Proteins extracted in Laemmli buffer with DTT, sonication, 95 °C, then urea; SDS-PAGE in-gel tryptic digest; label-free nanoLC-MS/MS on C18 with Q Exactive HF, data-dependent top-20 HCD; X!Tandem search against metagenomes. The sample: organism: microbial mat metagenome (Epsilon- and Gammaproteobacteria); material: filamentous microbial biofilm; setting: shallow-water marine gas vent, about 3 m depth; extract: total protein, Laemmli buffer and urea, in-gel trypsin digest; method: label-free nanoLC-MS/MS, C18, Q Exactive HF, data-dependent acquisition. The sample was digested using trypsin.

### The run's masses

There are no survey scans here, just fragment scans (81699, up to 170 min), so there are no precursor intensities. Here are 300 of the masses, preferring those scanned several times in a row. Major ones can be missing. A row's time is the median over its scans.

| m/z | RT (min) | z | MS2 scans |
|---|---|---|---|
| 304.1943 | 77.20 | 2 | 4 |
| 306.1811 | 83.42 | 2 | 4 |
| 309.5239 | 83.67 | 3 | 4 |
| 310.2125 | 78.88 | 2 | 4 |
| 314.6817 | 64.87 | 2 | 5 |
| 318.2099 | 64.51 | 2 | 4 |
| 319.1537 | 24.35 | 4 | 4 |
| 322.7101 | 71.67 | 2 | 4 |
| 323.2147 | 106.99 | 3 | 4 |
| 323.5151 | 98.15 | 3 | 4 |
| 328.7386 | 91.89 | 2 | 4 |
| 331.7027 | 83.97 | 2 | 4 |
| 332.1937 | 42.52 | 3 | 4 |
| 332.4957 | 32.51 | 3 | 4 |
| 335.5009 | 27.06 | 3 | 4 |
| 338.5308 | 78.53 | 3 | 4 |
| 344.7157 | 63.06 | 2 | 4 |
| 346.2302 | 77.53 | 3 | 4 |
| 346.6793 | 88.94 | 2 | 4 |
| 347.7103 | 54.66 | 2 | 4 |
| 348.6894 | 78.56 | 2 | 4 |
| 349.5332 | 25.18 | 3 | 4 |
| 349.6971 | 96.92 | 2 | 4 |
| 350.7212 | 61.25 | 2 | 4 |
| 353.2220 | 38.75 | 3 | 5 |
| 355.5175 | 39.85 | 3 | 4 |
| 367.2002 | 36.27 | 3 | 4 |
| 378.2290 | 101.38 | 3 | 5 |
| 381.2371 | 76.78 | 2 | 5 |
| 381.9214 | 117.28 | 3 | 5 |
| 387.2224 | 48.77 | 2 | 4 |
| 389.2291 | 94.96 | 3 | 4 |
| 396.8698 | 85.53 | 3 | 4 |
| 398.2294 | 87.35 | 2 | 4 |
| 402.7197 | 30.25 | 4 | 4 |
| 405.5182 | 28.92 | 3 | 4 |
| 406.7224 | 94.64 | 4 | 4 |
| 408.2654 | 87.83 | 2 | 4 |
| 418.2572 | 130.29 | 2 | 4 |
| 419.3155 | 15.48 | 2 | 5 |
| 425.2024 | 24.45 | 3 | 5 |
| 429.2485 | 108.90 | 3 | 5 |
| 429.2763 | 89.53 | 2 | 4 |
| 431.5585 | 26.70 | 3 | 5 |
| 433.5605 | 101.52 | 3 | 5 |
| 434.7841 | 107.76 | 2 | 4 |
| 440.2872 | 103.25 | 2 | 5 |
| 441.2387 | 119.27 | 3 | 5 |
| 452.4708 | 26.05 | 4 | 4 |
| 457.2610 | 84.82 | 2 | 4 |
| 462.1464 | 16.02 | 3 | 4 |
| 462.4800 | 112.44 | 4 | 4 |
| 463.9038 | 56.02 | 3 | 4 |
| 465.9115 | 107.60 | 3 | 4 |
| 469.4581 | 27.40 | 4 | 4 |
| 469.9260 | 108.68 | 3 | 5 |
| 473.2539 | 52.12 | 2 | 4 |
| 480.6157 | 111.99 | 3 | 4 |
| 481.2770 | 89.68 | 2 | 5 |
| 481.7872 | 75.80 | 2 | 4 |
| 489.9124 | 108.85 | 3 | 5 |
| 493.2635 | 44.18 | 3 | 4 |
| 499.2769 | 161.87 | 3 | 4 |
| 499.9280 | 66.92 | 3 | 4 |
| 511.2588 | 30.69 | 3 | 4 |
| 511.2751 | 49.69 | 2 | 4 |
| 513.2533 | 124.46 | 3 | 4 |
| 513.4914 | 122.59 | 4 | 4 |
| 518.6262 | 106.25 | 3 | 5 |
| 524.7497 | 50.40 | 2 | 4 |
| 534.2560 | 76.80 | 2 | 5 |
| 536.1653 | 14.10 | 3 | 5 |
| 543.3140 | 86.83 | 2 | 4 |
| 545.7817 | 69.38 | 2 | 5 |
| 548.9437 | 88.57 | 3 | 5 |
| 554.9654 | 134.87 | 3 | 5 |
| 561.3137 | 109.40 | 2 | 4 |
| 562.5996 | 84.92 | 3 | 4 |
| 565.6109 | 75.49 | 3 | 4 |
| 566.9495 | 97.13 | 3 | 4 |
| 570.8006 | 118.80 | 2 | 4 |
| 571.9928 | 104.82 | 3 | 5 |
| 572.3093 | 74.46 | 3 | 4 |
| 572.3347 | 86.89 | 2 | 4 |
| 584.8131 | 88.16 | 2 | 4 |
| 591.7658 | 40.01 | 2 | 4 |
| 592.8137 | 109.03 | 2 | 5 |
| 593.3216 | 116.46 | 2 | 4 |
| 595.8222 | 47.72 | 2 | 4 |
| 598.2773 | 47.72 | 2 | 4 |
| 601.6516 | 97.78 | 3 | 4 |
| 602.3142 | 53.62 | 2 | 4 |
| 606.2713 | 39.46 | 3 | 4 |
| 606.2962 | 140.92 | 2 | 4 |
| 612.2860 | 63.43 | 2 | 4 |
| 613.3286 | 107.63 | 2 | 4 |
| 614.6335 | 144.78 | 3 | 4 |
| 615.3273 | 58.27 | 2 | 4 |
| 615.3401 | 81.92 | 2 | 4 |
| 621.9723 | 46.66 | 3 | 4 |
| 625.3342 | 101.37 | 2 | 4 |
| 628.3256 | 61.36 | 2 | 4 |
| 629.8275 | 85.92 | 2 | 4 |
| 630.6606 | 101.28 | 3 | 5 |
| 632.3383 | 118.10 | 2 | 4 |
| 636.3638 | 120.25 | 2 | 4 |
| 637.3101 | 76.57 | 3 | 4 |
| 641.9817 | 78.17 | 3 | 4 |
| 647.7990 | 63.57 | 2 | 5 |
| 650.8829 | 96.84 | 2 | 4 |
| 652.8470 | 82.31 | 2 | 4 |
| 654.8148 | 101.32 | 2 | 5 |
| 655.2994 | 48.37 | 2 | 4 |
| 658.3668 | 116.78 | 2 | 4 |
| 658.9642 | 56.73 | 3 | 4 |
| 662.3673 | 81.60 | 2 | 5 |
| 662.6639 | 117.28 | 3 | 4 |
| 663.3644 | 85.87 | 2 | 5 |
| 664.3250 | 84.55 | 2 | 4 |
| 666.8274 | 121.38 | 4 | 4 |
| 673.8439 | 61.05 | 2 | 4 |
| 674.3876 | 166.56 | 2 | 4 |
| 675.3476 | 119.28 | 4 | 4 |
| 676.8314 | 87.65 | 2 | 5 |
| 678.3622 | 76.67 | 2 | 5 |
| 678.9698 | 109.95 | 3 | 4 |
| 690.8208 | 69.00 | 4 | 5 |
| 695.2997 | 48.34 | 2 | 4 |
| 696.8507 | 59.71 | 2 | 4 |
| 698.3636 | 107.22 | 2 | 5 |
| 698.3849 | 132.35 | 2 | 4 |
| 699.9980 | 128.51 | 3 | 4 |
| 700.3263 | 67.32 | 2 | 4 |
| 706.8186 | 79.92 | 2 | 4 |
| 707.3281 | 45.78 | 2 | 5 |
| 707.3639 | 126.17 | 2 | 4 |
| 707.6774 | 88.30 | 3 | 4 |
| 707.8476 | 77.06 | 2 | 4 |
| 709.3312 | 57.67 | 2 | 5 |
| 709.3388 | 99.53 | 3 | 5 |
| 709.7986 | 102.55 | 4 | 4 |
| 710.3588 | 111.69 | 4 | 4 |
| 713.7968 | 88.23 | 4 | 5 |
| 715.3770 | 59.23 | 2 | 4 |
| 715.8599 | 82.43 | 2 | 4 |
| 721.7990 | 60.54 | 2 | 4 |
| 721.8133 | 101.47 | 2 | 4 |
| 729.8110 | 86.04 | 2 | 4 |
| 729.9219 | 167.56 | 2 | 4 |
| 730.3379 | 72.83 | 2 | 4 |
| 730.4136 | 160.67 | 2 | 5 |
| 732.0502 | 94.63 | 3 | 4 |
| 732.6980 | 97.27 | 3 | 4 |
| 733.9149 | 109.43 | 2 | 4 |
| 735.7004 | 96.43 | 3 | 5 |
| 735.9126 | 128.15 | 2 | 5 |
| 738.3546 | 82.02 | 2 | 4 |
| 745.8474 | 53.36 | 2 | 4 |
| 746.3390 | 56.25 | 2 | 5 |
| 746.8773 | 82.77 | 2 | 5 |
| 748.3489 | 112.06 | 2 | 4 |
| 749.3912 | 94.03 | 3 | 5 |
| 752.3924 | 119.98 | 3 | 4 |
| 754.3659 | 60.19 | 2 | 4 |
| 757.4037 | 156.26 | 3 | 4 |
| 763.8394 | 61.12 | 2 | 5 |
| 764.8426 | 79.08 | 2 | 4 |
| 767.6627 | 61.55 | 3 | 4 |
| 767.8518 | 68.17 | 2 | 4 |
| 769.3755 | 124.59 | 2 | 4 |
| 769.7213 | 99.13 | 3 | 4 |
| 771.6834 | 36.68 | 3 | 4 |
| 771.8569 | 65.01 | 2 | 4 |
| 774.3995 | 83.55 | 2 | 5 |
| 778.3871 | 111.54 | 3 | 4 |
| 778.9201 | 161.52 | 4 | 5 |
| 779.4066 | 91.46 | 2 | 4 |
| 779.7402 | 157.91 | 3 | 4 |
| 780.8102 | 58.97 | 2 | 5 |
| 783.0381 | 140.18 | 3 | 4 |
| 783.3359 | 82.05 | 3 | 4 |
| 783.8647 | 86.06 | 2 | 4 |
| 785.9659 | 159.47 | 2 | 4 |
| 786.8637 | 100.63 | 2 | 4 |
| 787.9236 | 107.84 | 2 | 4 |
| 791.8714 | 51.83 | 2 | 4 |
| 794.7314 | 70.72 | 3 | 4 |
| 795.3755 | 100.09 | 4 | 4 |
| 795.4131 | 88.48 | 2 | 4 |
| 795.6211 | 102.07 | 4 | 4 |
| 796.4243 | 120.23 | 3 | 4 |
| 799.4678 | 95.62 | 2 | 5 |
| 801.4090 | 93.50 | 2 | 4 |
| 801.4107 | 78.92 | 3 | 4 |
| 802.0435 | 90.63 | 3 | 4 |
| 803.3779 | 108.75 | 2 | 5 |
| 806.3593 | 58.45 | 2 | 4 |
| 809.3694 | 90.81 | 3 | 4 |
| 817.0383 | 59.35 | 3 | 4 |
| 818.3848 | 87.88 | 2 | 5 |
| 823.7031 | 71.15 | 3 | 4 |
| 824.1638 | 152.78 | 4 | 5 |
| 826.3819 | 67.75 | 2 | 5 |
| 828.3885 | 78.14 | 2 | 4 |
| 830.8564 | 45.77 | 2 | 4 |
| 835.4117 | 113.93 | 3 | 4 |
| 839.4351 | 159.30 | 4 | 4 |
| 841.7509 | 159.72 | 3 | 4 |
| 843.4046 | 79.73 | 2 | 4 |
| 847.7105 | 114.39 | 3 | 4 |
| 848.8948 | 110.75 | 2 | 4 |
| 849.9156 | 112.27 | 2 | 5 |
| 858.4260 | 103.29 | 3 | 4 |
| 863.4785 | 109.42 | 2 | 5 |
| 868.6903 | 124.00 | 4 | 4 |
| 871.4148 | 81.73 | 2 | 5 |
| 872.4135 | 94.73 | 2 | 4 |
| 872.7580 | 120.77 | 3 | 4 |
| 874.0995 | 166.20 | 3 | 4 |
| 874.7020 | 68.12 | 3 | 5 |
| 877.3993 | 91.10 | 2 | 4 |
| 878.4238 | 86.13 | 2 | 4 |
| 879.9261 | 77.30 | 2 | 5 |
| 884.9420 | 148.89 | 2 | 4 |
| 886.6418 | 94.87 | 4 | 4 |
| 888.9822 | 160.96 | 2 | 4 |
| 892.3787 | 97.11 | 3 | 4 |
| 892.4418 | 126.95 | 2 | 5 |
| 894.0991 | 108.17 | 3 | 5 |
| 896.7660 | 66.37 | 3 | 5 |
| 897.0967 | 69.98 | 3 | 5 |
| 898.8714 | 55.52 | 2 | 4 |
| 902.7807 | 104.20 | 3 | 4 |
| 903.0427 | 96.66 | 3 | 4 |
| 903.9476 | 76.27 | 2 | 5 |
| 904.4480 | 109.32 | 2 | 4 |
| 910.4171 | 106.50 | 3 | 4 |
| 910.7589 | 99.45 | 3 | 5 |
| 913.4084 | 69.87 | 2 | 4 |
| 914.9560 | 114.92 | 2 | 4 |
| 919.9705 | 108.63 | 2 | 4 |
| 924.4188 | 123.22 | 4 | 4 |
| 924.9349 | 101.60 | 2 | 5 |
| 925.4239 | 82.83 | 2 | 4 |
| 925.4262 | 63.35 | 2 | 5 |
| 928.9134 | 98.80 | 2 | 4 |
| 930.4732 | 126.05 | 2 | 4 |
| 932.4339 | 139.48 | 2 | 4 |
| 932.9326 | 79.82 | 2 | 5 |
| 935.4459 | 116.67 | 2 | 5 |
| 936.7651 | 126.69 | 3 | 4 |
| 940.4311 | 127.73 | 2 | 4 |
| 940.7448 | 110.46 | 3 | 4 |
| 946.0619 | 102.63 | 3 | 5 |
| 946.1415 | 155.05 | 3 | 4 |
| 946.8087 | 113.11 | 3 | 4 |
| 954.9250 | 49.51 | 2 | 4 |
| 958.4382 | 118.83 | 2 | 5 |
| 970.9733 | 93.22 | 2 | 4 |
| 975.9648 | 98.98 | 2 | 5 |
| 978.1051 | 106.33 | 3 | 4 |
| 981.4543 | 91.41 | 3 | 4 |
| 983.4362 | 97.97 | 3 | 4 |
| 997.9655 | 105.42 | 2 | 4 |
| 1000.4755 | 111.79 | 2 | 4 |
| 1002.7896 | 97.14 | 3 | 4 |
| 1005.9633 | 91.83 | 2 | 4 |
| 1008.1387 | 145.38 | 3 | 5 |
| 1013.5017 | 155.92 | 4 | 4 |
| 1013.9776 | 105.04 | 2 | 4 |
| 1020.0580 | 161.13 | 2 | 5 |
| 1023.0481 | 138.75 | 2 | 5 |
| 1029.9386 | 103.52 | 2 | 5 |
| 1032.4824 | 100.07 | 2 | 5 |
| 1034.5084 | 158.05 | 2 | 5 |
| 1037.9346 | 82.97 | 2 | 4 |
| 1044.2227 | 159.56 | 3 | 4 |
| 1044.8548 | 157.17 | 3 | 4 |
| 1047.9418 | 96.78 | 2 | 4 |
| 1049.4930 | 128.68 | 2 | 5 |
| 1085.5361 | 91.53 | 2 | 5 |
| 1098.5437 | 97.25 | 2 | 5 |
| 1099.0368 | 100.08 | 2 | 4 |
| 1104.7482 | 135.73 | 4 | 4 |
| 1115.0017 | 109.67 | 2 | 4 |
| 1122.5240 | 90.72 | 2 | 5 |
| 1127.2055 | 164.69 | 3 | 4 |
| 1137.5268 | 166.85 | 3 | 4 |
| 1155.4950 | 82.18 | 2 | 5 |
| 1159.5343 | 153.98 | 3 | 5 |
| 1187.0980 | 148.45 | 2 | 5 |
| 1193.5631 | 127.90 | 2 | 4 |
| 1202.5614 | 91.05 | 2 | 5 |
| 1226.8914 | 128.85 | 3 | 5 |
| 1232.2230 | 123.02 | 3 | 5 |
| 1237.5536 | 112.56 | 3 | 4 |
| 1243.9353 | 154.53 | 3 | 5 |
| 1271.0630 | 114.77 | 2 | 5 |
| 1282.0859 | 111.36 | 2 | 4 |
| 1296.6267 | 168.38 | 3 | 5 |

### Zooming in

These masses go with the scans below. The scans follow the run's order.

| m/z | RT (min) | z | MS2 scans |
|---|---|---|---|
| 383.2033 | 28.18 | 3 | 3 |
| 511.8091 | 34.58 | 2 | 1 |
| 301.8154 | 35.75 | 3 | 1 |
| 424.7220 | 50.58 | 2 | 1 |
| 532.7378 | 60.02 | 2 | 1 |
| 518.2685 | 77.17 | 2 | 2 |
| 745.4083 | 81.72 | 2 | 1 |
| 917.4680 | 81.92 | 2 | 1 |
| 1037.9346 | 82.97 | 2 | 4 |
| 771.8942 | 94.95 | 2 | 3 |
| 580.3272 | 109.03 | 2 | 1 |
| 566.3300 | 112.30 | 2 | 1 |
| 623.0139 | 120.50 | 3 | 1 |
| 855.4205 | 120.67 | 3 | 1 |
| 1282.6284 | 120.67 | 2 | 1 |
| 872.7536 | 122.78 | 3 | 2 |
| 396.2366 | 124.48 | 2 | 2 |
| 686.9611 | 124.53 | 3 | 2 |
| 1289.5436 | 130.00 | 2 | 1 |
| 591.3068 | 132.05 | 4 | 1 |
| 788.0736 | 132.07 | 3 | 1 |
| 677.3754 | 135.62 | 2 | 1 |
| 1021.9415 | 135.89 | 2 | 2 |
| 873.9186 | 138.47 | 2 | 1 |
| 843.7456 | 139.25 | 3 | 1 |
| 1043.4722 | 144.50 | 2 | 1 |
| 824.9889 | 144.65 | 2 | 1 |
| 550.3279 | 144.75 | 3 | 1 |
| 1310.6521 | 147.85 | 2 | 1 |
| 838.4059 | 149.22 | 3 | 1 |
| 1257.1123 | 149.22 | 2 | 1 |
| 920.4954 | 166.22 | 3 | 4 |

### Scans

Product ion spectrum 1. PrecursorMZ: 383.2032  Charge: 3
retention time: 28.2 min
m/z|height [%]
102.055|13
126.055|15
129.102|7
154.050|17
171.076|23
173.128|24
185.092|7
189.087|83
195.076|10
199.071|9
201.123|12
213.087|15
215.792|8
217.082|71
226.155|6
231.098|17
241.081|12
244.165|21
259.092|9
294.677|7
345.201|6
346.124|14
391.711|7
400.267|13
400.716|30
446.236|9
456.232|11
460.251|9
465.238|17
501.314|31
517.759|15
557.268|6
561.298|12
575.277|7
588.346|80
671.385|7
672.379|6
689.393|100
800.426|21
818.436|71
Peak assignments:
244.165,y2 +PK
400.267,y3 +R
501.314,y4 +T
588.346,y5 +S
294.677,y5^2+
689.393,y6 +T
345.201,y6^2+
818.436,y7 +E
517.759,y9^2+ +SE
201.123,b2 +LS
129.102,y1-H2O
226.155,y2-H2O
671.385,y6-H2O
800.426,y7-H2O
400.716,y7-H2O^2+
465.238,y8-H2O^2+
173.128,a2
171.076,int. TS-H2O
189.087,int. TS
199.071,int. SE-H2O
213.087,int. ET-H2O
217.082,int. SE
231.098,int. ET
241.081,int. EE-H2O
259.092,int. EE
346.124,int. SEE
446.236,int. TSTR
102.055,immonium E
Best match: LSEETSTRPK
Conf.: 99%

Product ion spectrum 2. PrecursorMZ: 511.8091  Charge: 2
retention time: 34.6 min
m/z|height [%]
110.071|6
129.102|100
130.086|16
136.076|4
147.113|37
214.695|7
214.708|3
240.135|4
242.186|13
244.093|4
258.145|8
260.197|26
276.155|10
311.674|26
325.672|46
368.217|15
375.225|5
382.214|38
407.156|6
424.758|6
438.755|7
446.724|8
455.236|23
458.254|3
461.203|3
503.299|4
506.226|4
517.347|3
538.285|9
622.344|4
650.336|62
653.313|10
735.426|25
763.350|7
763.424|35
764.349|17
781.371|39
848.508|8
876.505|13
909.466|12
Peak assignments:
147.113,y1 +K
260.197,y2 +I
242.186,b2 +KI
503.299,b4 +NF
650.336,b5 +M[Oxidation]
325.672,b5^2+
763.424,b6 +L
382.214,b6^2+
876.505,b7 +I
438.755,b7^2+
129.102,y1-H2O
130.086,y1-NH3
622.344,a5
735.426,a6
848.508,a7
Best match: KINFM[Oxidation]LIK
Conf.: 25%
Runners-up: KGAM[Oxidation]VIFIK 10%

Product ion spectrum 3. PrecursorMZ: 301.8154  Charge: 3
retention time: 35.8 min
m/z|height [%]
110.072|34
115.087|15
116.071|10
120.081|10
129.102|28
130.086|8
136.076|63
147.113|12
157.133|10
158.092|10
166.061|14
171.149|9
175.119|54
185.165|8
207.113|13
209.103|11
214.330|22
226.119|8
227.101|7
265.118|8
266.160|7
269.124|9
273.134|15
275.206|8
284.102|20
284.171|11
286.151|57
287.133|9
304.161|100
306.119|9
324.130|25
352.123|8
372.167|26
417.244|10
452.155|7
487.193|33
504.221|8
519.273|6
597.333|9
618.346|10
Peak assignments:
175.119,y1 +R
304.161,y2 +E
417.244,y3 +I
372.167,b3 +YHA
487.193,b4 +D
158.092,y1-NH3
286.151,y2-H2O
287.133,y2-NH3
273.134,a2
209.103,int. HA
324.130,int. HAD
110.072,immonium H
136.076,immonium Y
Best match: YHADIER
Conf.: 70%

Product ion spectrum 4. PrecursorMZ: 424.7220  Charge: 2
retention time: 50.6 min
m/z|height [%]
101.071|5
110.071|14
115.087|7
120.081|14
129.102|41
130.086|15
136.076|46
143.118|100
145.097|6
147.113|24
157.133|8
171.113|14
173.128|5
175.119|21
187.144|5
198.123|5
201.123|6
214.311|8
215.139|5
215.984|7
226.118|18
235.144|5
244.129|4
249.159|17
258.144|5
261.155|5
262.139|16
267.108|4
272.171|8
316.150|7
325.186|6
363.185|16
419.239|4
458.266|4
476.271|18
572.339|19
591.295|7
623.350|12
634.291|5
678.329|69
Peak assignments: none made
Best match: no peptide assigned

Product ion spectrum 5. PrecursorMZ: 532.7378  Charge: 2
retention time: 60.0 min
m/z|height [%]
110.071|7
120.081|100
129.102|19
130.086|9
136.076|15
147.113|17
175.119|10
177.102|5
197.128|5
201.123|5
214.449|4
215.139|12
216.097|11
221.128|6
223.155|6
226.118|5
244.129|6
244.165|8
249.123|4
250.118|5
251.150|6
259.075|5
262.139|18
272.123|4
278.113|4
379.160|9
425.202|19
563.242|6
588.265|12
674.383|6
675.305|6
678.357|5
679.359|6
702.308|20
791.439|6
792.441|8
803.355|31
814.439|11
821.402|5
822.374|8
Peak assignments:
147.113,y1 +K
262.139,y2 +D
425.202,y3 +Y
588.265,y4 +Y
702.308,y5 +N
803.355,y6 +T
129.102,y1-H2O
130.086,y1-NH3
244.129,y2-H2O
216.097,int. TN
221.128,int. FT-CO
249.123,int. FT
250.118,int. NY-CO
278.113,int. NY
379.160,int. TNY
120.081,immonium F
136.076,immonium Y
Best match: GGFTNYYDK
Conf.: 98%

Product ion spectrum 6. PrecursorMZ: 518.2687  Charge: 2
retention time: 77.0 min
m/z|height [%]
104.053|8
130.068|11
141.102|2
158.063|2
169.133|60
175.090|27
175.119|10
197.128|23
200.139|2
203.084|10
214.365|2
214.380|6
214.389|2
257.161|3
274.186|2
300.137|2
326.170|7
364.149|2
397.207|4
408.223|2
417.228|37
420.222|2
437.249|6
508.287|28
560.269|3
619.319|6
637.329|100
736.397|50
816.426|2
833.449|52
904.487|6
Peak assignments:
175.119,y1 +R
274.186,y2 +V
437.249,y3 +Y
508.287,y4 +A
637.329,y5 +E
736.397,y6 +V
833.449,y7 +P
417.228,y7^2+
904.487,y8 +A
203.084,b2 +MA
300.137,b3 +P
257.161,y2-NH3
420.222,y3-NH3
619.319,y5-H2O
816.426,y7-NH3
408.223,y7-H2O^2+
175.090,a2
169.133,int. PV-CO
197.128,int. PV
326.170,int. PVE
364.149,int. EAY
397.207,int. APVE
560.269,int. PVEAY
104.053,immonium M
Best match: MAPVEAYVR
Conf.: 99%

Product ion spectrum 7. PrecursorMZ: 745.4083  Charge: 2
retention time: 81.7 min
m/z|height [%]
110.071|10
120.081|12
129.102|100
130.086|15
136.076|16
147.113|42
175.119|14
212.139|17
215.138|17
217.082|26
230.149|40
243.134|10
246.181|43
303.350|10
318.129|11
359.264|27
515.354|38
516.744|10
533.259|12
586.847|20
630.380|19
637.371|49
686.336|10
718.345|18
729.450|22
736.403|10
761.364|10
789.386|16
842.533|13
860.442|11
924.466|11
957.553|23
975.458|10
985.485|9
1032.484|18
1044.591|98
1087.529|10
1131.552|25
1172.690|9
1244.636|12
Peak assignments:
147.113,y1 +K
246.181,y2 +V
359.264,y3 +I
515.354,y5 +GV
630.380,y6 +D
729.450,y7 +V
842.533,y8 +L
957.553,y9 +D
1044.591,y10 +S
1172.690,y11 +K
586.847,y11^2+
637.371,y12^2+ +T
217.082,b2 +TD
318.129,b3 +T
533.259,b5 +KS
761.364,b7 +DL
860.442,b8 +V
975.458,b9 +D
1032.484,b10 +G
516.744,b10^2+
1131.552,b11 +V
1244.636,b12 +I
129.102,y1-H2O
130.086,y1-NH3
736.403,precursor-H2O^2+
212.139,int. TK-H2O
230.149,int. TK
Best match: TDTKSDLVDGVIVK
Conf.: 99%

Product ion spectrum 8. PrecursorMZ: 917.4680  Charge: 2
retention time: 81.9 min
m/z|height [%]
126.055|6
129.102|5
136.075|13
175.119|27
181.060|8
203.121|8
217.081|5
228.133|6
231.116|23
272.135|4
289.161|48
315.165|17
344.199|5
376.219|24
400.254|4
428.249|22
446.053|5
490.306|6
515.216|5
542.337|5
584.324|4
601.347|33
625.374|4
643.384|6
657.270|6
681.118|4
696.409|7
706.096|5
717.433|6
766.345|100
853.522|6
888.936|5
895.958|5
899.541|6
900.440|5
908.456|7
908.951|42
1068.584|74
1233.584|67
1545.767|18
Peak assignments:
175.119,y1 +R
289.161,y2 +N
766.345,y6
1233.584,y11
231.116,b2 +MV
344.199,b3 +L
601.347,b5 +TR
1068.584,b10
1545.767,b14
272.135,y2-NH3
515.216,y4-NH3
584.324,b5-NH3
203.121,a2
908.456,precursor-H2O^2+
908.951,precursor-NH3^2+
136.075,immonium Y
Best match: MVLTRPIAADAYNENR
Conf.: 90%

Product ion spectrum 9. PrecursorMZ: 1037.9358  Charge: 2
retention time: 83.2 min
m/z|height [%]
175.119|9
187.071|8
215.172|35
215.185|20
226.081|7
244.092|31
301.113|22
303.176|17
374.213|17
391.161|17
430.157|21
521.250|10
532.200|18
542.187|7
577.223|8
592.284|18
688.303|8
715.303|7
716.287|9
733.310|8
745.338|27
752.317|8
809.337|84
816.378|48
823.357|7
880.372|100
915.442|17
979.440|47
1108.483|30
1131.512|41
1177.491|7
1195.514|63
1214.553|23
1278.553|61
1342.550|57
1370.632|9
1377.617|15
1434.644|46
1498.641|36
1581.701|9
Peak assignments:
175.119,y1 +R
303.176,y3 +GA
374.213,y4 +A
521.250,y5 +M[Oxidation]
592.284,y6 +A
752.317,y7 +C[Carbamidomethyl]
809.337,y8 +G
880.372,y9 +A
979.440,y10 +V
1108.483,y11 +E
1342.550,y13 +M[Oxidation]S
1498.641,y15 +GV
823.357,y16^2+ +F
187.071,b2 +GE
301.113,b3 +N
430.157,b4 +E
577.223,b5 +F
733.310,b7 +GV
745.338,y8-CH4SO
816.378,y9-CH4SO
915.442,y10-CH4SO
1131.512,y12-CH4SO
1278.553,y13-CH4SO
1377.617,y14-CH4SO
1434.644,y15-CH4SO
1581.701,y16-CH4SO
715.303,b7-H2O
716.287,b7-NH3
1177.491,b11-H2O
226.081,int. EN-H2O
244.092,int. EN
391.161,int. NEF
Best match: GENEFGVM[Oxidation]SEVAGC[Carbamidomethyl]AM[Oxidation]AGAR
Conf.: 99%

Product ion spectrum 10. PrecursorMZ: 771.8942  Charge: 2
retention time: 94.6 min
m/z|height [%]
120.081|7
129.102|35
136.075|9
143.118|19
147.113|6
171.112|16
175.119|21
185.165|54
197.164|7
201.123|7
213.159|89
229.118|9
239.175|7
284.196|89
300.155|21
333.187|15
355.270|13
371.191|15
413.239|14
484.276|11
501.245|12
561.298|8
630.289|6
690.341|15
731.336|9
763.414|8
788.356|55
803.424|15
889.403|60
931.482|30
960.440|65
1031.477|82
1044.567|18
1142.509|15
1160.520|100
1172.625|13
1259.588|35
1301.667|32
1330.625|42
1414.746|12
Peak assignments:
175.119,y1 +R
501.245,y3 +YY
630.289,y4 +E
731.336,y5 +T
788.356,y6 +G
889.403,y7 +T
960.440,y8 +A
1031.477,y9 +A
1160.520,y10 +E
1259.588,y11 +V
1330.625,y12 +A
213.159,b2 +VL
284.196,b3 +A
1142.509,y10-H2O
185.165,a2
143.118,int. AV-CO
171.112,int. AV
201.123,int. VE-CO
229.118,int. VE
300.155,int. AVE
371.191,int. AVEA
413.239,int. LAVE
136.075,immonium Y
Best match: VLAVEAATGTEYYR
Conf.: 99%

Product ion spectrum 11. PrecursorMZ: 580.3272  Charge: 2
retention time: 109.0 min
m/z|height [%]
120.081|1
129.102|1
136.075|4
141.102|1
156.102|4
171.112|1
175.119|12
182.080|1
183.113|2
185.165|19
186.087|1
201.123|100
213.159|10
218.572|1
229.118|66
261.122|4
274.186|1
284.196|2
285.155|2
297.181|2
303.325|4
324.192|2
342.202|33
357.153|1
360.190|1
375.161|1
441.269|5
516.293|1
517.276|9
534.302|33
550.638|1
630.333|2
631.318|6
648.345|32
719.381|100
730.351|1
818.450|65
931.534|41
Peak assignments:
175.119,y1 +R
274.186,y2 +V
534.302,y4 +PY
648.345,y5 +N
719.381,y6 +A
818.450,y7 +V
931.534,y8 +L
229.118,b2 +DI
342.202,b3 +L
441.269,b4 +V
516.293,y4-H2O
517.276,y4-NH3
631.318,y5-NH3
324.192,b3-H2O
201.123,a2
171.112,int. VA
185.165,int. LV-CO
186.087,int. AN
213.159,int. LV
261.122,int. PY
284.196,int. LVA
285.155,int. VAN
360.190,int. PYV
136.075,immonium Y
Best match: DILVANPYVR
Conf.: 99%

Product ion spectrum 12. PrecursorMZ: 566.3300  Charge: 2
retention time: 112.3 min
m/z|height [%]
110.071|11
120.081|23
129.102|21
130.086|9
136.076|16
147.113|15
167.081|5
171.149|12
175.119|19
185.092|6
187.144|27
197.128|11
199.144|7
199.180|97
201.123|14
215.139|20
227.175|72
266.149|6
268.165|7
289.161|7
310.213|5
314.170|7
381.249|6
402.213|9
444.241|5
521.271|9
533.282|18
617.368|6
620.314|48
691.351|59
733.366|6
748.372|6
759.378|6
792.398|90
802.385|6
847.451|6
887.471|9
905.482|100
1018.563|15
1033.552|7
Peak assignments:
175.119,y1 +R
533.282,y5
620.314,y6 +S
691.351,y7 +A
792.398,y8 +T
905.482,y9 +L
1018.563,y10 +L
227.175,b2 +IL
402.213,y3-NH3
887.471,y9-H2O
444.241,y9-H2O^2+
199.180,a2
187.144,int. LT-CO
197.128,int. LT-H2O
215.139,int. LT
120.081,immonium F
Best match: ILLTASGGPFR
Conf.: 99%

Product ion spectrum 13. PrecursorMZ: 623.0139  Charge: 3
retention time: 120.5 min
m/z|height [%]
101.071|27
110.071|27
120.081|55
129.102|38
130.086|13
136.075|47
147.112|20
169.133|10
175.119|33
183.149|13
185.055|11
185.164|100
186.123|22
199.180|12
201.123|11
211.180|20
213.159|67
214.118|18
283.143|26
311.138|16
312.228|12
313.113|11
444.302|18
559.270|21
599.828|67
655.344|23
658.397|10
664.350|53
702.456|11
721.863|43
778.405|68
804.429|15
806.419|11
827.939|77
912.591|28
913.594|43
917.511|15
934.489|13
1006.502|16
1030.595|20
Peak assignments:
175.119,y1 +R
444.302,y3 +LR
658.397,y5 +VD
599.828,y11^2+
664.350,y12^2+ +E
721.863,y13^2+ +D
778.405,y14^2+ +L
827.939,y15^2+ +V
213.159,b2 +VL
312.228,b3 +V
655.344,y12-H2O^2+
185.164,a2
Best match: VLVLDEPTAGVDVDLRR
Conf.: 99%

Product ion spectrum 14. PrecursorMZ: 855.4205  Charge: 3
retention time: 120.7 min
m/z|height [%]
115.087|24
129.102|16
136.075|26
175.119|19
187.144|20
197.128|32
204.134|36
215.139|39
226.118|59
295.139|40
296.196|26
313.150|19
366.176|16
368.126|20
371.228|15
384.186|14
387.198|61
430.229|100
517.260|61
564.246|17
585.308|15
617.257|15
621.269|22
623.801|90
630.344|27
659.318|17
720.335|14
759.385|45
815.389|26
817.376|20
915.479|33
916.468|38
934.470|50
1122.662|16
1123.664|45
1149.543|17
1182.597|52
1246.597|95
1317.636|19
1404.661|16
Peak assignments:
204.134,y2 +GK
430.229,y4 +PE
517.260,y5 +S
630.344,y6 +L
759.385,y7 +E
915.479,y9 +GV
1149.543,y11 +SM[Oxidation]
1246.597,y12 +P
623.801,y12^2+
1317.636,y13 +A
659.318,y13^2+
1404.661,y14 +S
815.389,y16^2+ +PQ
215.139,b2 +IT
129.102,y1-H2O
1182.597,y12-CH4SO
197.128,b2-H2O
187.144,a2
226.118,int. PQ
295.139,int. PQS-H2O
313.150,int. PQS
384.186,int. PQSA
617.257,int. PSM[Oxidation]GVE
136.075,immonium Y
Best match: ITIGPVGYMPQSAPSM[Oxidation]GVELSPEGK with an M+3 precursor
Conf.: 65%
Runners-up: ITIGPVGYMPQ[Deamidated]SAPSM[Oxidation]GVELSPEGK with an M+2 precursor 25%

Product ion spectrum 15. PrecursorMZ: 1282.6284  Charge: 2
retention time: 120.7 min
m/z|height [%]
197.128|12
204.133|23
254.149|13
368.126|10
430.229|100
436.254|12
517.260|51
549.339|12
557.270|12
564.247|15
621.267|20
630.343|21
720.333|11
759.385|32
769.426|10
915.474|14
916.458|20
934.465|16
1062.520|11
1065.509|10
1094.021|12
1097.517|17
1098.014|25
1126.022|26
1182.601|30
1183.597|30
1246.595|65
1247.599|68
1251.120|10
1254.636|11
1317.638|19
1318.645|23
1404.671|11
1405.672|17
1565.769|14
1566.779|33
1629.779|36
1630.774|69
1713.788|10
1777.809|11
Peak assignments:
204.133,y2 +GK
430.229,y4 +PE
517.260,y5 +S
630.343,y6 +L
759.385,y7 +E
915.474,y9 +GV
1062.520,y10 +M[Oxidation]
1246.595,y12 +PS
1317.638,y13 +A
1404.671,y14 +S
1630.774,y16 +PQ[Deamidated]
1182.601,y12-CH4SO
197.128,b2-H2O
1629.779,b16-H2O
254.149,int. GPV
1183.597,y12-CH4SO isotope
1247.599,y12 isotope
1318.645,y13 isotope
1405.672,y14 isotope
Best match: ITIGPVGYMPQ[Deamidated]SAPSM[Oxidation]GVELSPEGK with an M+2 precursor
Conf.: 80%
Runners-up: ITIGPVGYMPQSAPSM[Oxidation]GVELSPEGK with an M+3 precursor 10%

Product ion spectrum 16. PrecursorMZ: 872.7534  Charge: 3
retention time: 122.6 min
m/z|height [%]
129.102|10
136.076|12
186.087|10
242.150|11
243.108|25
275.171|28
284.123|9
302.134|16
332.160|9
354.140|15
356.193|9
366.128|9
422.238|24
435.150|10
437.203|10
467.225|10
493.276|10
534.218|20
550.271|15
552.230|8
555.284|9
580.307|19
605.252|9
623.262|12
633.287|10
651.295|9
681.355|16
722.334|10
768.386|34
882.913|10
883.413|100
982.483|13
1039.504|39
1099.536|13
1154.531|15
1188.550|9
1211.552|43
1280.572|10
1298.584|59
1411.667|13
Peak assignments: none made
Best match: no reliable match

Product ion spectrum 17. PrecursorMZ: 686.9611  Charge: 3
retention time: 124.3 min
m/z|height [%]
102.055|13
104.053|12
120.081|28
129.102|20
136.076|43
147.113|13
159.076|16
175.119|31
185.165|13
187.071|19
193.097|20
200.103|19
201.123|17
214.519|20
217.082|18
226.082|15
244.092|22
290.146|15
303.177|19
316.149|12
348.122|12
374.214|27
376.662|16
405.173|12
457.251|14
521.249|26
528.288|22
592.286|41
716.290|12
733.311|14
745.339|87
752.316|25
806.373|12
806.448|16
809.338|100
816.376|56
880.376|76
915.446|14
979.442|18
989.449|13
Against scan 9, this peptide measures about 16.00 Da lighter. Shared peaks include scan 9's y3, y4, y5, y6, y7, y8, y9 and y10.
Peak assignments:
175.119,y1 +R
303.177,y3 +GA
374.214,y4 +A
521.249,y5 +M[Oxidation]
592.286,y6 +A
752.316,y7 +C[Carbamidomethyl]
376.662,y7^2+
809.338,y8 +G
405.173,y8^2+
880.376,y9 +A
979.442,y10 +V
187.071,b2 +GE
733.311,b7
457.251,y5-CH4SO
528.288,y6-CH4SO
745.339,y8-CH4SO
816.376,y9-CH4SO
915.446,y10-CH4SO
716.290,b7-NH3
159.076,a2
200.103,int. AGA
217.082,int. SE
226.082,int. EN-H2O
244.092,int. EN
316.149,int. SEV
348.122,int. MSE
102.055,immonium E
104.053,immonium M
120.081,immonium F
Best match: GENEFGVMSEVAGC[Carbamidomethyl]AM[Oxidation]AGAR
Conf.: 99%

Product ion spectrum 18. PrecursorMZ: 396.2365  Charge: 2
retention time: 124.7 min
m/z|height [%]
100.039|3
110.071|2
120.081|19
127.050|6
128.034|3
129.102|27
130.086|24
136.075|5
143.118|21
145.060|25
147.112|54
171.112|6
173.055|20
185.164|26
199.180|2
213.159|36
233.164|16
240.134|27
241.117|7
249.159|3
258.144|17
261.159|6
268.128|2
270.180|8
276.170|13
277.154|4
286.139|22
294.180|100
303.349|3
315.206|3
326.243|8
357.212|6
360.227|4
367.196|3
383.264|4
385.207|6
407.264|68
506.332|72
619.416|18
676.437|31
Peak assignments:
147.112,y1 +K
294.180,y2 +F
407.264,y3 +L
506.332,y4 +V
619.416,y5 +L
676.437,y6 +G
173.055,b2 +N[Deamidated]G
286.139,b3 +L
385.207,b4 +V
129.102,y1-H2O
130.086,y1-NH3
276.170,y2-H2O
277.154,y2-NH3
268.128,b3-H2O
367.196,b4-H2O
145.060,a2
258.144,a3
357.212,a4
143.118,int. GL-CO
171.112,int. GL
185.164,int. LV-CO
213.159,int. LV
233.164,int. LF-CO
261.159,int. LF
270.180,int. GLV
326.243,int. LVL
360.227,int. VLF
383.264,int. GLVL
120.081,immonium F
Best match: N[Deamidated]GLVLFK
Conf.: 99%

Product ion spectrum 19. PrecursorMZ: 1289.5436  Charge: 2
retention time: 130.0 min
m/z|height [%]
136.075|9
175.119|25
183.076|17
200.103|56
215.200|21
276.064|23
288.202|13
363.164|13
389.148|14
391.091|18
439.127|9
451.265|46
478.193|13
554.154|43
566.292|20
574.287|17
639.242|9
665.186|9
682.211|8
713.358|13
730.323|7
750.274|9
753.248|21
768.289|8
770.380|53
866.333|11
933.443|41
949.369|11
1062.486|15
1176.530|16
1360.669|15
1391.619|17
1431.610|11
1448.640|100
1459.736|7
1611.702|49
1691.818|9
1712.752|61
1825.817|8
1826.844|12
Peak assignments:
175.119,y1 +R
288.202,y2 +L
451.265,y3 +Y
566.292,y4 +D
713.358,y5 +F
770.380,y6 +G
933.443,y7 +Y
1062.486,y8 +E
1176.530,y9 +N
1391.619,y11 +TN
1448.640,y12 +G
1611.702,y13 +Y
1712.752,y14 +T
200.103,b2 +AQ
363.164,b3 +Y
478.193,b4 +D
753.248,b6 +C[Carbamidomethyl]D
866.333,b7 +I
1431.610,y12-NH3
183.076,b2-NH3
949.369,b8-H2O
276.064,int. DC[Carbamidomethyl]
389.148,int. C[Carbamidomethyl]DI
391.091,int. DC[Carbamidomethyl]D
439.127,int. YDC[Carbamidomethyl]
554.154,int. YDC[Carbamidomethyl]D
136.075,immonium Y
Best match: AQYDC[Carbamidomethyl]DITYGTNNEYGFDYLR
Conf.: 99%

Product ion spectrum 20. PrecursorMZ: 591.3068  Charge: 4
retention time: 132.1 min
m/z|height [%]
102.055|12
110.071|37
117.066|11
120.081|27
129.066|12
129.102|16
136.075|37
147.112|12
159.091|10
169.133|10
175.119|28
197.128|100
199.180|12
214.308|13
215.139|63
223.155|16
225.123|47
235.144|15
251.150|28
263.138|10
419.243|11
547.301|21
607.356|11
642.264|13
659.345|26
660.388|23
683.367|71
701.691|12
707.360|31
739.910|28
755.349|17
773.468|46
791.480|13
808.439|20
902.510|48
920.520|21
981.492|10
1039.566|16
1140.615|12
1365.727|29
Peak assignments:
175.119,y1 +R
419.243,y3 +LM
547.301,y4 +Q
660.388,y5 +I
773.468,y6 +L
902.510,y7 +E
1039.566,y8 +H
1140.615,y9 +T
1365.727,y11 +PQ
683.367,y11^2+
739.910,y12^2+ +L
808.439,y13^2+ +H
707.360,y18^3+
225.123,b2-H2O
102.055,a1
215.139,a2
223.155,int. HL-CO
251.150,int. HL
110.071,immonium H
Best match: EIGTSC[Carbamidomethyl]VHLPQTHELIQLMR
Conf.: 99%

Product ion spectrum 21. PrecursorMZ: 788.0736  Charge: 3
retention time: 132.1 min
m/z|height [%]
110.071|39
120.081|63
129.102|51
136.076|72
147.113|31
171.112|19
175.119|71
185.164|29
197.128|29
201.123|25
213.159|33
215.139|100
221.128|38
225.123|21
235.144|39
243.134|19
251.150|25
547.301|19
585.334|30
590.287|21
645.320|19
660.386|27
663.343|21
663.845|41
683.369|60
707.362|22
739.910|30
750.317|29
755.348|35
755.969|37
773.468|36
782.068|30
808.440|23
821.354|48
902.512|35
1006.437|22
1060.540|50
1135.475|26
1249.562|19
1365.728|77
The same neutral mass as scan 20, at another charge and at about the same time. Recurring here: scan 20's y5, y6, y7, y11, y11^2+, y12^2+, y13^2+ and y18^3+.
Peak assignments:
175.119,y1 +R
547.301,y4 +QLM
660.386,y5 +I
773.468,y6 +L
902.512,y7 +E
1365.728,y11
683.369,y11^2+
739.910,y12^2+ +L
808.440,y13^2+ +H
1060.540,y18^2+
707.362,y18^3+
243.134,b2 +EI
225.123,b2-H2O
215.139,a2
782.068,precursor-H2O^3+
171.112,int. IG
251.150,int. HL
110.071,immonium H
Best match: EIGTSC[Carbamidomethyl]VHLPQTHELIQLMR
Conf.: 90%

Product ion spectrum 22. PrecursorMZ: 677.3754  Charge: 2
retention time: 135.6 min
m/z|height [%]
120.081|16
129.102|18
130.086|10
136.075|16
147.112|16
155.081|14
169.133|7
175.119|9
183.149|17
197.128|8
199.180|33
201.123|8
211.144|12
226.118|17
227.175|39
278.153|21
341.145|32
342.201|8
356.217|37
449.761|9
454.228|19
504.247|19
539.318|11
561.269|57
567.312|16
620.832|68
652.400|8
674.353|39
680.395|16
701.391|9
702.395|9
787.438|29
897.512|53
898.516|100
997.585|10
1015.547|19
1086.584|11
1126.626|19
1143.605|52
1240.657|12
Peak assignments:
147.112,y1 +K
278.153,y2 +M
504.247,y4 +PE
561.269,y5 +G
674.353,y6 +L
787.438,y7 +L
1015.547,y9 +DL
1086.584,y10 +A
1143.605,y11 +G
1240.657,y12 +P
620.832,y12^2+
211.144,b2 +LP
454.228,b5 +GAD
567.312,b6 +L
680.395,b7 +L
129.102,y1-H2O
130.086,y1-NH3
183.149,a2
539.318,a6
652.400,a7
155.081,int. PG
199.180,int. LL-CO
226.118,int. PGA
227.175,int. LL
341.145,int. PGAD
342.201,int. DLL
Best match: LPGADLLLGPEMK
Conf.: 99%

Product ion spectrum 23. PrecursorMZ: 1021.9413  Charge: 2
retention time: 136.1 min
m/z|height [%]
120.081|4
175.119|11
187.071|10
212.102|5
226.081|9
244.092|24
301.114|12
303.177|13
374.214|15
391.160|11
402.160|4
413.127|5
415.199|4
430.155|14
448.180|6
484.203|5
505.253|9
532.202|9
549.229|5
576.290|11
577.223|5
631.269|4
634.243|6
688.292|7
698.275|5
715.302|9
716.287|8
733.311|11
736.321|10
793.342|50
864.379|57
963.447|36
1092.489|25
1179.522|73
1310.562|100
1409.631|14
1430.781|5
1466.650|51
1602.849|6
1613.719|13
Relative to scan 17, this peptide measures about 15.99 Da lighter. Recurring here: scan 17's b2, b7, y1, y3 and y4. Moved by the same mass: scan 17's y5 to 505.253, y6 to 576.290, y7 to 736.321, y8 to 793.342, y9 to 864.379.
Peak assignments:
175.119,y1 +R
303.177,y3 +GA
374.214,y4 +A
505.253,y5 +M
576.290,y6 +A
736.321,y7 +C[Carbamidomethyl]
793.342,y8 +G
864.379,y9 +A
963.447,y10 +V
1092.489,y11 +E
1310.562,y13 +MS
1409.631,y14 +V
1466.650,y15 +G
1613.719,y16 +F
187.071,b2 +GE
301.114,b3 +N
430.155,b4 +E
577.223,b5 +F
634.243,b6 +G
733.311,b7 +V
413.127,b4-NH3
715.302,b7-H2O
716.287,b7-NH3
402.160,a4
549.229,a5
226.081,int. EN-H2O
244.092,int. EN
391.160,int. NEF
448.180,int. NEFG
120.081,immonium F
Best match: GENEFGVMSEVAGC[Carbamidomethyl]AMAGAR
Conf.: 99%

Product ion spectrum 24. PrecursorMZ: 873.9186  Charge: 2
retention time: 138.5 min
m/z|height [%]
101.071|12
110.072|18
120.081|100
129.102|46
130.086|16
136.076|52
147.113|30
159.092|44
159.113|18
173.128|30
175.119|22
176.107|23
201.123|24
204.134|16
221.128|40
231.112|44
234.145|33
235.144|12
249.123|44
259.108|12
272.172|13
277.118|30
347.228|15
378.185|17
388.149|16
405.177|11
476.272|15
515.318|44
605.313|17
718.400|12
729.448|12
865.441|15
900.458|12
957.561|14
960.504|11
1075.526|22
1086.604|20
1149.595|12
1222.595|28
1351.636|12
Peak assignments:
147.113,y1 +K
234.145,y2 +S
347.228,y3 +I
476.272,y4 +E
605.313,y5 +E
718.400,y6 +L
960.504,y8 +NQ
1075.526,y9 +D
1222.595,y10 +F
1351.636,y11 +E
249.123,b2 +FT
129.102,y1-H2O
130.086,y1-NH3
231.112,b2-H2O
378.185,b3-H2O
221.128,a2
173.128,int. IS-CO
201.123,int. IS
259.108,int. FE-H2O
277.118,int. FE
101.071,immonium Q
120.081,immonium F
Best match: FTFEFDNQLEEISK
Conf.: 99%

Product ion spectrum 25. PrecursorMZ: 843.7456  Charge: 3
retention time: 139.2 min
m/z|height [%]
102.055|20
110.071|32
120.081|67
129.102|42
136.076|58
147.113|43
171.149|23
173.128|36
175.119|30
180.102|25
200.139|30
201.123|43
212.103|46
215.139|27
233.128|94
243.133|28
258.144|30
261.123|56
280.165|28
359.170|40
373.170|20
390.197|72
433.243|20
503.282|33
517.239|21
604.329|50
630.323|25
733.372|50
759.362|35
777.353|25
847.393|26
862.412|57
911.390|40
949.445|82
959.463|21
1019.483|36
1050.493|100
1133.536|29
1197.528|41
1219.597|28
Peak assignments:
147.113,y1 +K
390.197,y3 +NE
503.282,y4 +L
604.329,y5 +T
733.372,y6 +E
862.412,y7 +E
949.445,y8 +S
1050.493,y9 +T
1197.528,y10 +M[Oxidation]
201.123,b2 +IS
1219.597,b11
129.102,y1-H2O
258.144,y2-H2O
373.170,y3-NH3
517.239,y9-NH3^2+
1133.536,y10-CH4SO
847.393,y15-NH3^2+
280.165,b3-H2O
959.463,b9-H2O
173.128,a2
212.103,int. PN
215.139,int. TL
233.128,int. PY-CO
243.133,int. LE
261.123,int. PY
359.170,int. PNF
630.323,int. PNFSAL
102.055,immonium E
120.081,immonium F
136.076,immonium Y
Best match: ISPYPNFSALELM[Oxidation]TSEETLNEK
Conf.: 90%

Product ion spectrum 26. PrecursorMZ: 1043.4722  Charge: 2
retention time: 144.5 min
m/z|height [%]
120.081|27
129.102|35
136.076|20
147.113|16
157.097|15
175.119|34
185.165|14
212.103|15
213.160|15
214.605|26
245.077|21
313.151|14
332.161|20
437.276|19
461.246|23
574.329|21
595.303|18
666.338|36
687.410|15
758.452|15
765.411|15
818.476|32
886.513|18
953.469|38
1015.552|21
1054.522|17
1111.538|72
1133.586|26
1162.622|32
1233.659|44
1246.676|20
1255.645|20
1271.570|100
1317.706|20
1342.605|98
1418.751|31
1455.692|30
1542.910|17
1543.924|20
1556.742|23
Peak assignments:
175.119,y1 +R
595.303,y4 +C[Carbamidomethyl]FI
666.338,y5 +A
765.411,y6 +V
953.469,y8 +GM
1054.522,y9 +T
1111.538,y10 +G
1271.570,y11 +C[Carbamidomethyl]
1342.605,y12 +A
1455.692,y13 +L
1556.742,y14 +T
157.097,b2 +GV
129.102,a2
245.077,int. ED
120.081,immonium F
Best match: GVEDETLAC[Carbamidomethyl]GTGMVAC[Carbamidomethyl]FIR
Conf.: 99%

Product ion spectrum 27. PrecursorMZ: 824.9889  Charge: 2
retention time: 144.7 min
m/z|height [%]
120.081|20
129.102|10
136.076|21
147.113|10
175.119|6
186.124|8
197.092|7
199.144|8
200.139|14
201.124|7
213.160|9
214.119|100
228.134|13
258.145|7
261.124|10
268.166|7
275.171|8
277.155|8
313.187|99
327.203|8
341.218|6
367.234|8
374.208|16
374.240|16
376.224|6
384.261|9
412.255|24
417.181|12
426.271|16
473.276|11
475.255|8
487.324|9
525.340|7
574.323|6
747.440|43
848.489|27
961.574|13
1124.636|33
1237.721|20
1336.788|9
Peak assignments:
147.113,y1 +K
275.171,y2 +Q
374.240,y3 +V
487.324,y4 +I
747.440,y6 +PY
848.489,y7 +T
961.574,y8 +I
1124.636,y9 +Y
1237.721,y10 +I
1336.788,y11 +V
214.119,b2 +VN
313.187,b3 +V
412.255,b4 +V
525.340,b5 +I
129.102,y1-H2O
258.145,y2-NH3
197.092,b2-NH3
186.124,a2
384.261,a4
199.144,int. VV
200.139,int. VQ-CO
213.160,int. VI
228.134,int. VQ
261.124,int. PY
277.155,int. IY
341.218,int. IVQ
374.208,int. PYI
376.224,int. VIY
426.271,int. NVVI
473.276,int. PYIV
475.255,int. YITP
136.076,immonium Y
Best match: VNVVIYITPYIVQK
Conf.: 99%

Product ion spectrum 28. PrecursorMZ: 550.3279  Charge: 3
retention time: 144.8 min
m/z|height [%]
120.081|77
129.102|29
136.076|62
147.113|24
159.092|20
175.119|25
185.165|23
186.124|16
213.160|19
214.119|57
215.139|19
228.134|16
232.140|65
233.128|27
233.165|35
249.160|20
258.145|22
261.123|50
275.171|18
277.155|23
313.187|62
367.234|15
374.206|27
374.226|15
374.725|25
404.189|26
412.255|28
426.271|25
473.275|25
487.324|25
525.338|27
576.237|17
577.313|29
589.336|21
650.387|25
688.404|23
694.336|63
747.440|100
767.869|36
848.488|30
The same neutral mass as scan 27, in a different charge state and at about the same time. The peaks in common include that scan's b3, b4, b5, y1, y2, y4, y6 and y7.
Peak assignments:
147.113,y1 +K
275.171,y2 +Q
487.324,y4 +IV
650.387,y5 +Y
747.440,y6 +P
374.226,y6^2+
848.488,y7 +T
214.119,b2 +VN
313.187,b3 +V
412.255,b4 +V
525.338,b5 +I
688.404,b6 +Y
129.102,y1-H2O
258.145,y2-NH3
186.124,a2
185.165,int. VI-CO
213.160,int. VI
215.139,int. IT
228.134,int. VQ
233.128,int. PY-CO
249.160,int. IY-CO
261.123,int. PY
277.155,int. IY
374.206,int. PYI
426.271,int. NVVI
473.275,int. PYIV
136.076,immonium Y
Best match: VNVVIYITPYIVQK
Conf.: 99%

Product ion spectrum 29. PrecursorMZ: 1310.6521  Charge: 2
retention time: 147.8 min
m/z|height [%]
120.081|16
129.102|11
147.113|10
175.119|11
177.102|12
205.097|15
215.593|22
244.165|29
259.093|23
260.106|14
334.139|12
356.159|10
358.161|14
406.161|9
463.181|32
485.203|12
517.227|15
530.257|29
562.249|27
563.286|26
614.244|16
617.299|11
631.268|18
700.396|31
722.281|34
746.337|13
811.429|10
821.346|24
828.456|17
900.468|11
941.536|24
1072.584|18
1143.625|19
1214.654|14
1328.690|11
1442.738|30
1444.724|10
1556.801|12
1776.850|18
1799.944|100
Peak assignments:
147.113,y1 +K
244.165,y2 +P
700.396,y7
828.456,y8 +Q
941.536,y9 +L
1072.584,y10 +M
1143.625,y11 +A
1214.654,y12 +A
1328.690,y13 +N
1442.738,y14 +N
1799.944,y17 +PFI
900.468,y17^2+
205.097,b2 +GF
334.139,b3 +E
463.181,b4 +E
562.249,b5 +V
722.281,b6 +C[Carbamidomethyl]
821.346,b7 +V
129.102,y1-H2O
811.429,y8-NH3
177.102,a2
259.093,int. EE
260.106,int. VC[Carbamidomethyl]
358.161,int. EEV
406.161,int. FEE
120.081,immonium F
Best match: GFEEVC[Carbamidomethyl]VPFINNAAMLQGTGQLPK
Conf.: 99%

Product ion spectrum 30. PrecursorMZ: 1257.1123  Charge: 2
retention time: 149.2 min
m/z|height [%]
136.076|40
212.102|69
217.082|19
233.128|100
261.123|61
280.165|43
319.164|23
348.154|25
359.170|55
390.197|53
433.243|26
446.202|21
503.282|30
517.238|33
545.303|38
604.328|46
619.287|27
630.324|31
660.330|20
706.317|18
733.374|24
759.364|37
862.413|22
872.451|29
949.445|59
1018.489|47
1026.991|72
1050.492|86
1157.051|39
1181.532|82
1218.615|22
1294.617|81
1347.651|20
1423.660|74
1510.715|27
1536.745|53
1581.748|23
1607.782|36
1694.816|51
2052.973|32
Relative to scan 25, the neutral mass is about 16.00 Da lighter. Recurring here: that scan's y3, y4, y5, y6, y7, y8 and y9. Moved by the same mass: that scan's y10 to 1181.532.
Peak assignments:
390.197,y3 +NEK
503.282,y4 +L
604.328,y5 +T
733.374,y6 +E
862.413,y7 +E
949.445,y8 +S
1050.492,y9 +T
1181.532,y10 +M
1294.617,y11 +L
1423.660,y12 +E
1536.745,y13 +L
1607.782,y14 +A
1694.816,y15 +S
2052.973,y18 +PNF
1026.991,y18^2+
1157.051,y20^2+ +PY
280.165,b3-H2O
212.102,int. PN
217.082,int. SE
233.128,int. PY-CO
261.123,int. PY
348.154,int. SPY
359.170,int. PNF
446.202,int. PNFS
517.238,int. PNFSA
619.287,int. PYPNF
630.324,int. PNFSAL
706.317,int. PYPNFS
136.076,immonium Y
Best match: ISPYPNFSALELMTSEETLNEK
Conf.: 99%

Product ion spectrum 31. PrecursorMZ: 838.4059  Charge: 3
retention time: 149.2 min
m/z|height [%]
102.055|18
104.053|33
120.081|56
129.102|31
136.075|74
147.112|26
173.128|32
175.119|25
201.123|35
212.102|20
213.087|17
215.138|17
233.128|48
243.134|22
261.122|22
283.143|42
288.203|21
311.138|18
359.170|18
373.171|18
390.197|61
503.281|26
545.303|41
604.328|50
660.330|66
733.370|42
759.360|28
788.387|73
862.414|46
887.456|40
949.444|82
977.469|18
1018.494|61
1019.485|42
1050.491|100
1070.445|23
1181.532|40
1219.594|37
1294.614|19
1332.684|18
The same neutral mass as scan 30, in a different charge state and at about the same time. Shared peaks include scan 30's y4, y5, y6, y7, y8, y9, y10 and y11.
Peak assignments:
147.112,y1 +K
390.197,y3 +NE
503.281,y4 +L
604.328,y5 +T
733.370,y6 +E
862.414,y7 +E
949.444,y8 +S
1050.491,y9 +T
1181.532,y10 +M
1294.614,y11 +L
201.123,b2 +IS
977.469,b9
1219.594,b11 +LE
1332.684,b12 +L
129.102,y1-H2O
373.171,y3-NH3
173.128,a2
212.102,int. PN
215.138,int. TL
233.128,int. PY-CO
243.134,int. LE
261.122,int. PY
359.170,int. PNF
102.055,immonium E
104.053,immonium M
120.081,immonium F
136.075,immonium Y
Best match: ISPYPNFSALELMTSEETLNEK
Conf.: 99%

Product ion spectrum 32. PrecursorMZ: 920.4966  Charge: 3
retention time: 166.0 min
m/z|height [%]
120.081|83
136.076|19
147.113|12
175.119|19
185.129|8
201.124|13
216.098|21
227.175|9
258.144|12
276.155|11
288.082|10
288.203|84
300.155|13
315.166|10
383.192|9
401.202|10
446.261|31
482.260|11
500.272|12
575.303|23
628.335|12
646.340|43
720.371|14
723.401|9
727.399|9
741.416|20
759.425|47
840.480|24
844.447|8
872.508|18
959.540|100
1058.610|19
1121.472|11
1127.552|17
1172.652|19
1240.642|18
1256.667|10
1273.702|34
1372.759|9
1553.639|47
Peak assignments:
147.113,y1 +K
276.155,y2 +E
446.261,y4 +GI
575.303,y5 +E
646.340,y6 +A
759.425,y7 +L
872.508,y8 +I
959.540,y9 +S
1058.610,y10 +V
1172.652,y11 +N
1273.702,y12 +T
1372.759,y13 +V
185.129,b2 +LA
300.155,b3 +D
401.202,b4 +T
500.272,b5 +V
628.335,b6 +Q
741.416,b7 +L
840.480,b8 +V
1127.552,b11 +GDD
1240.642,b12 +L
258.144,y2-H2O
1256.667,y12-NH3
383.192,b4-H2O
482.260,b5-H2O
723.401,b7-H2O
201.124,int. TV
216.098,int. TN
227.175,int. IL
288.082,int. GDD
315.166,int. VTN
120.081,immonium F
Best match: LADTVQLVGDDLFVTNVSILAEGIEK
Conf.: 99%

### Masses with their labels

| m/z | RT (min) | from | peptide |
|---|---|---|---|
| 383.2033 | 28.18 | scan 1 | LSEETSTRPK |
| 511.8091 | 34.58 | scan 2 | KINFM[Oxidation]LIK (only a guess) |
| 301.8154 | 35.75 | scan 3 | YHADIER (uncertain) |
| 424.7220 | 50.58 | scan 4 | not assigned |
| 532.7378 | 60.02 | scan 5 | GGFTNYYDK |
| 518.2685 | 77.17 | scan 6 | MAPVEAYVR |
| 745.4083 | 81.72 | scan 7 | TDTKSDLVDGVIVK |
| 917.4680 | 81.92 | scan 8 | MVLTRPIAADAYNENR |
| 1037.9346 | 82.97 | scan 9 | GENEFGVM[Oxidation]SEVAGC[Carbamidomethyl]AM[Oxidation]AGAR |
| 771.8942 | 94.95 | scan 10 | VLAVEAATGTEYYR |
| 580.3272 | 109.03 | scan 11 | DILVANPYVR |
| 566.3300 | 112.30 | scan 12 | ILLTASGGPFR |
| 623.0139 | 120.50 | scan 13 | VLVLDEPTAGVDVDLRR |
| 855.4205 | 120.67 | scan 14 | ITIGPVGYMPQSAPSM[Oxidation]GVELSPEGK with an M+3 precursor (uncertain) |
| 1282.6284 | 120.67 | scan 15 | ITIGPVGYMPQ[Deamidated]SAPSM[Oxidation]GVELSPEGK with an M+2 precursor (uncertain) |
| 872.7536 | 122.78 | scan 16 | not assigned |
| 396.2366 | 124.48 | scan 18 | N[Deamidated]GLVLFK |
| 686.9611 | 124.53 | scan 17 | GENEFGVMSEVAGC[Carbamidomethyl]AM[Oxidation]AGAR |
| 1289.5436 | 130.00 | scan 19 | AQYDC[Carbamidomethyl]DITYGTNNEYGFDYLR |
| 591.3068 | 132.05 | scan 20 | EIGTSC[Carbamidomethyl]VHLPQTHELIQLMR |
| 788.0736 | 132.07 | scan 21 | EIGTSC[Carbamidomethyl]VHLPQTHELIQLMR |
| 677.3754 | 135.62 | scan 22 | LPGADLLLGPEMK |
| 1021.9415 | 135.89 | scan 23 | GENEFGVMSEVAGC[Carbamidomethyl]AMAGAR |
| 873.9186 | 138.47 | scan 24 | FTFEFDNQLEEISK |
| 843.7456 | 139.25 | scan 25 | ISPYPNFSALELM[Oxidation]TSEETLNEK |
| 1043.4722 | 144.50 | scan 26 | GVEDETLAC[Carbamidomethyl]GTGMVAC[Carbamidomethyl]FIR |
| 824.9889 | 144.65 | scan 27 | VNVVIYITPYIVQK |
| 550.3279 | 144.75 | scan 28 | VNVVIYITPYIVQK |
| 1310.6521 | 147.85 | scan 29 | GFEEVC[Carbamidomethyl]VPFINNAAMLQGTGQLPK |
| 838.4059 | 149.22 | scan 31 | ISPYPNFSALELMTSEETLNEK |
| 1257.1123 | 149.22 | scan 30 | ISPYPNFSALELMTSEETLNEK |
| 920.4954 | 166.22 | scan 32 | LADTVQLVGDDLFVTNVSILAEGIEK |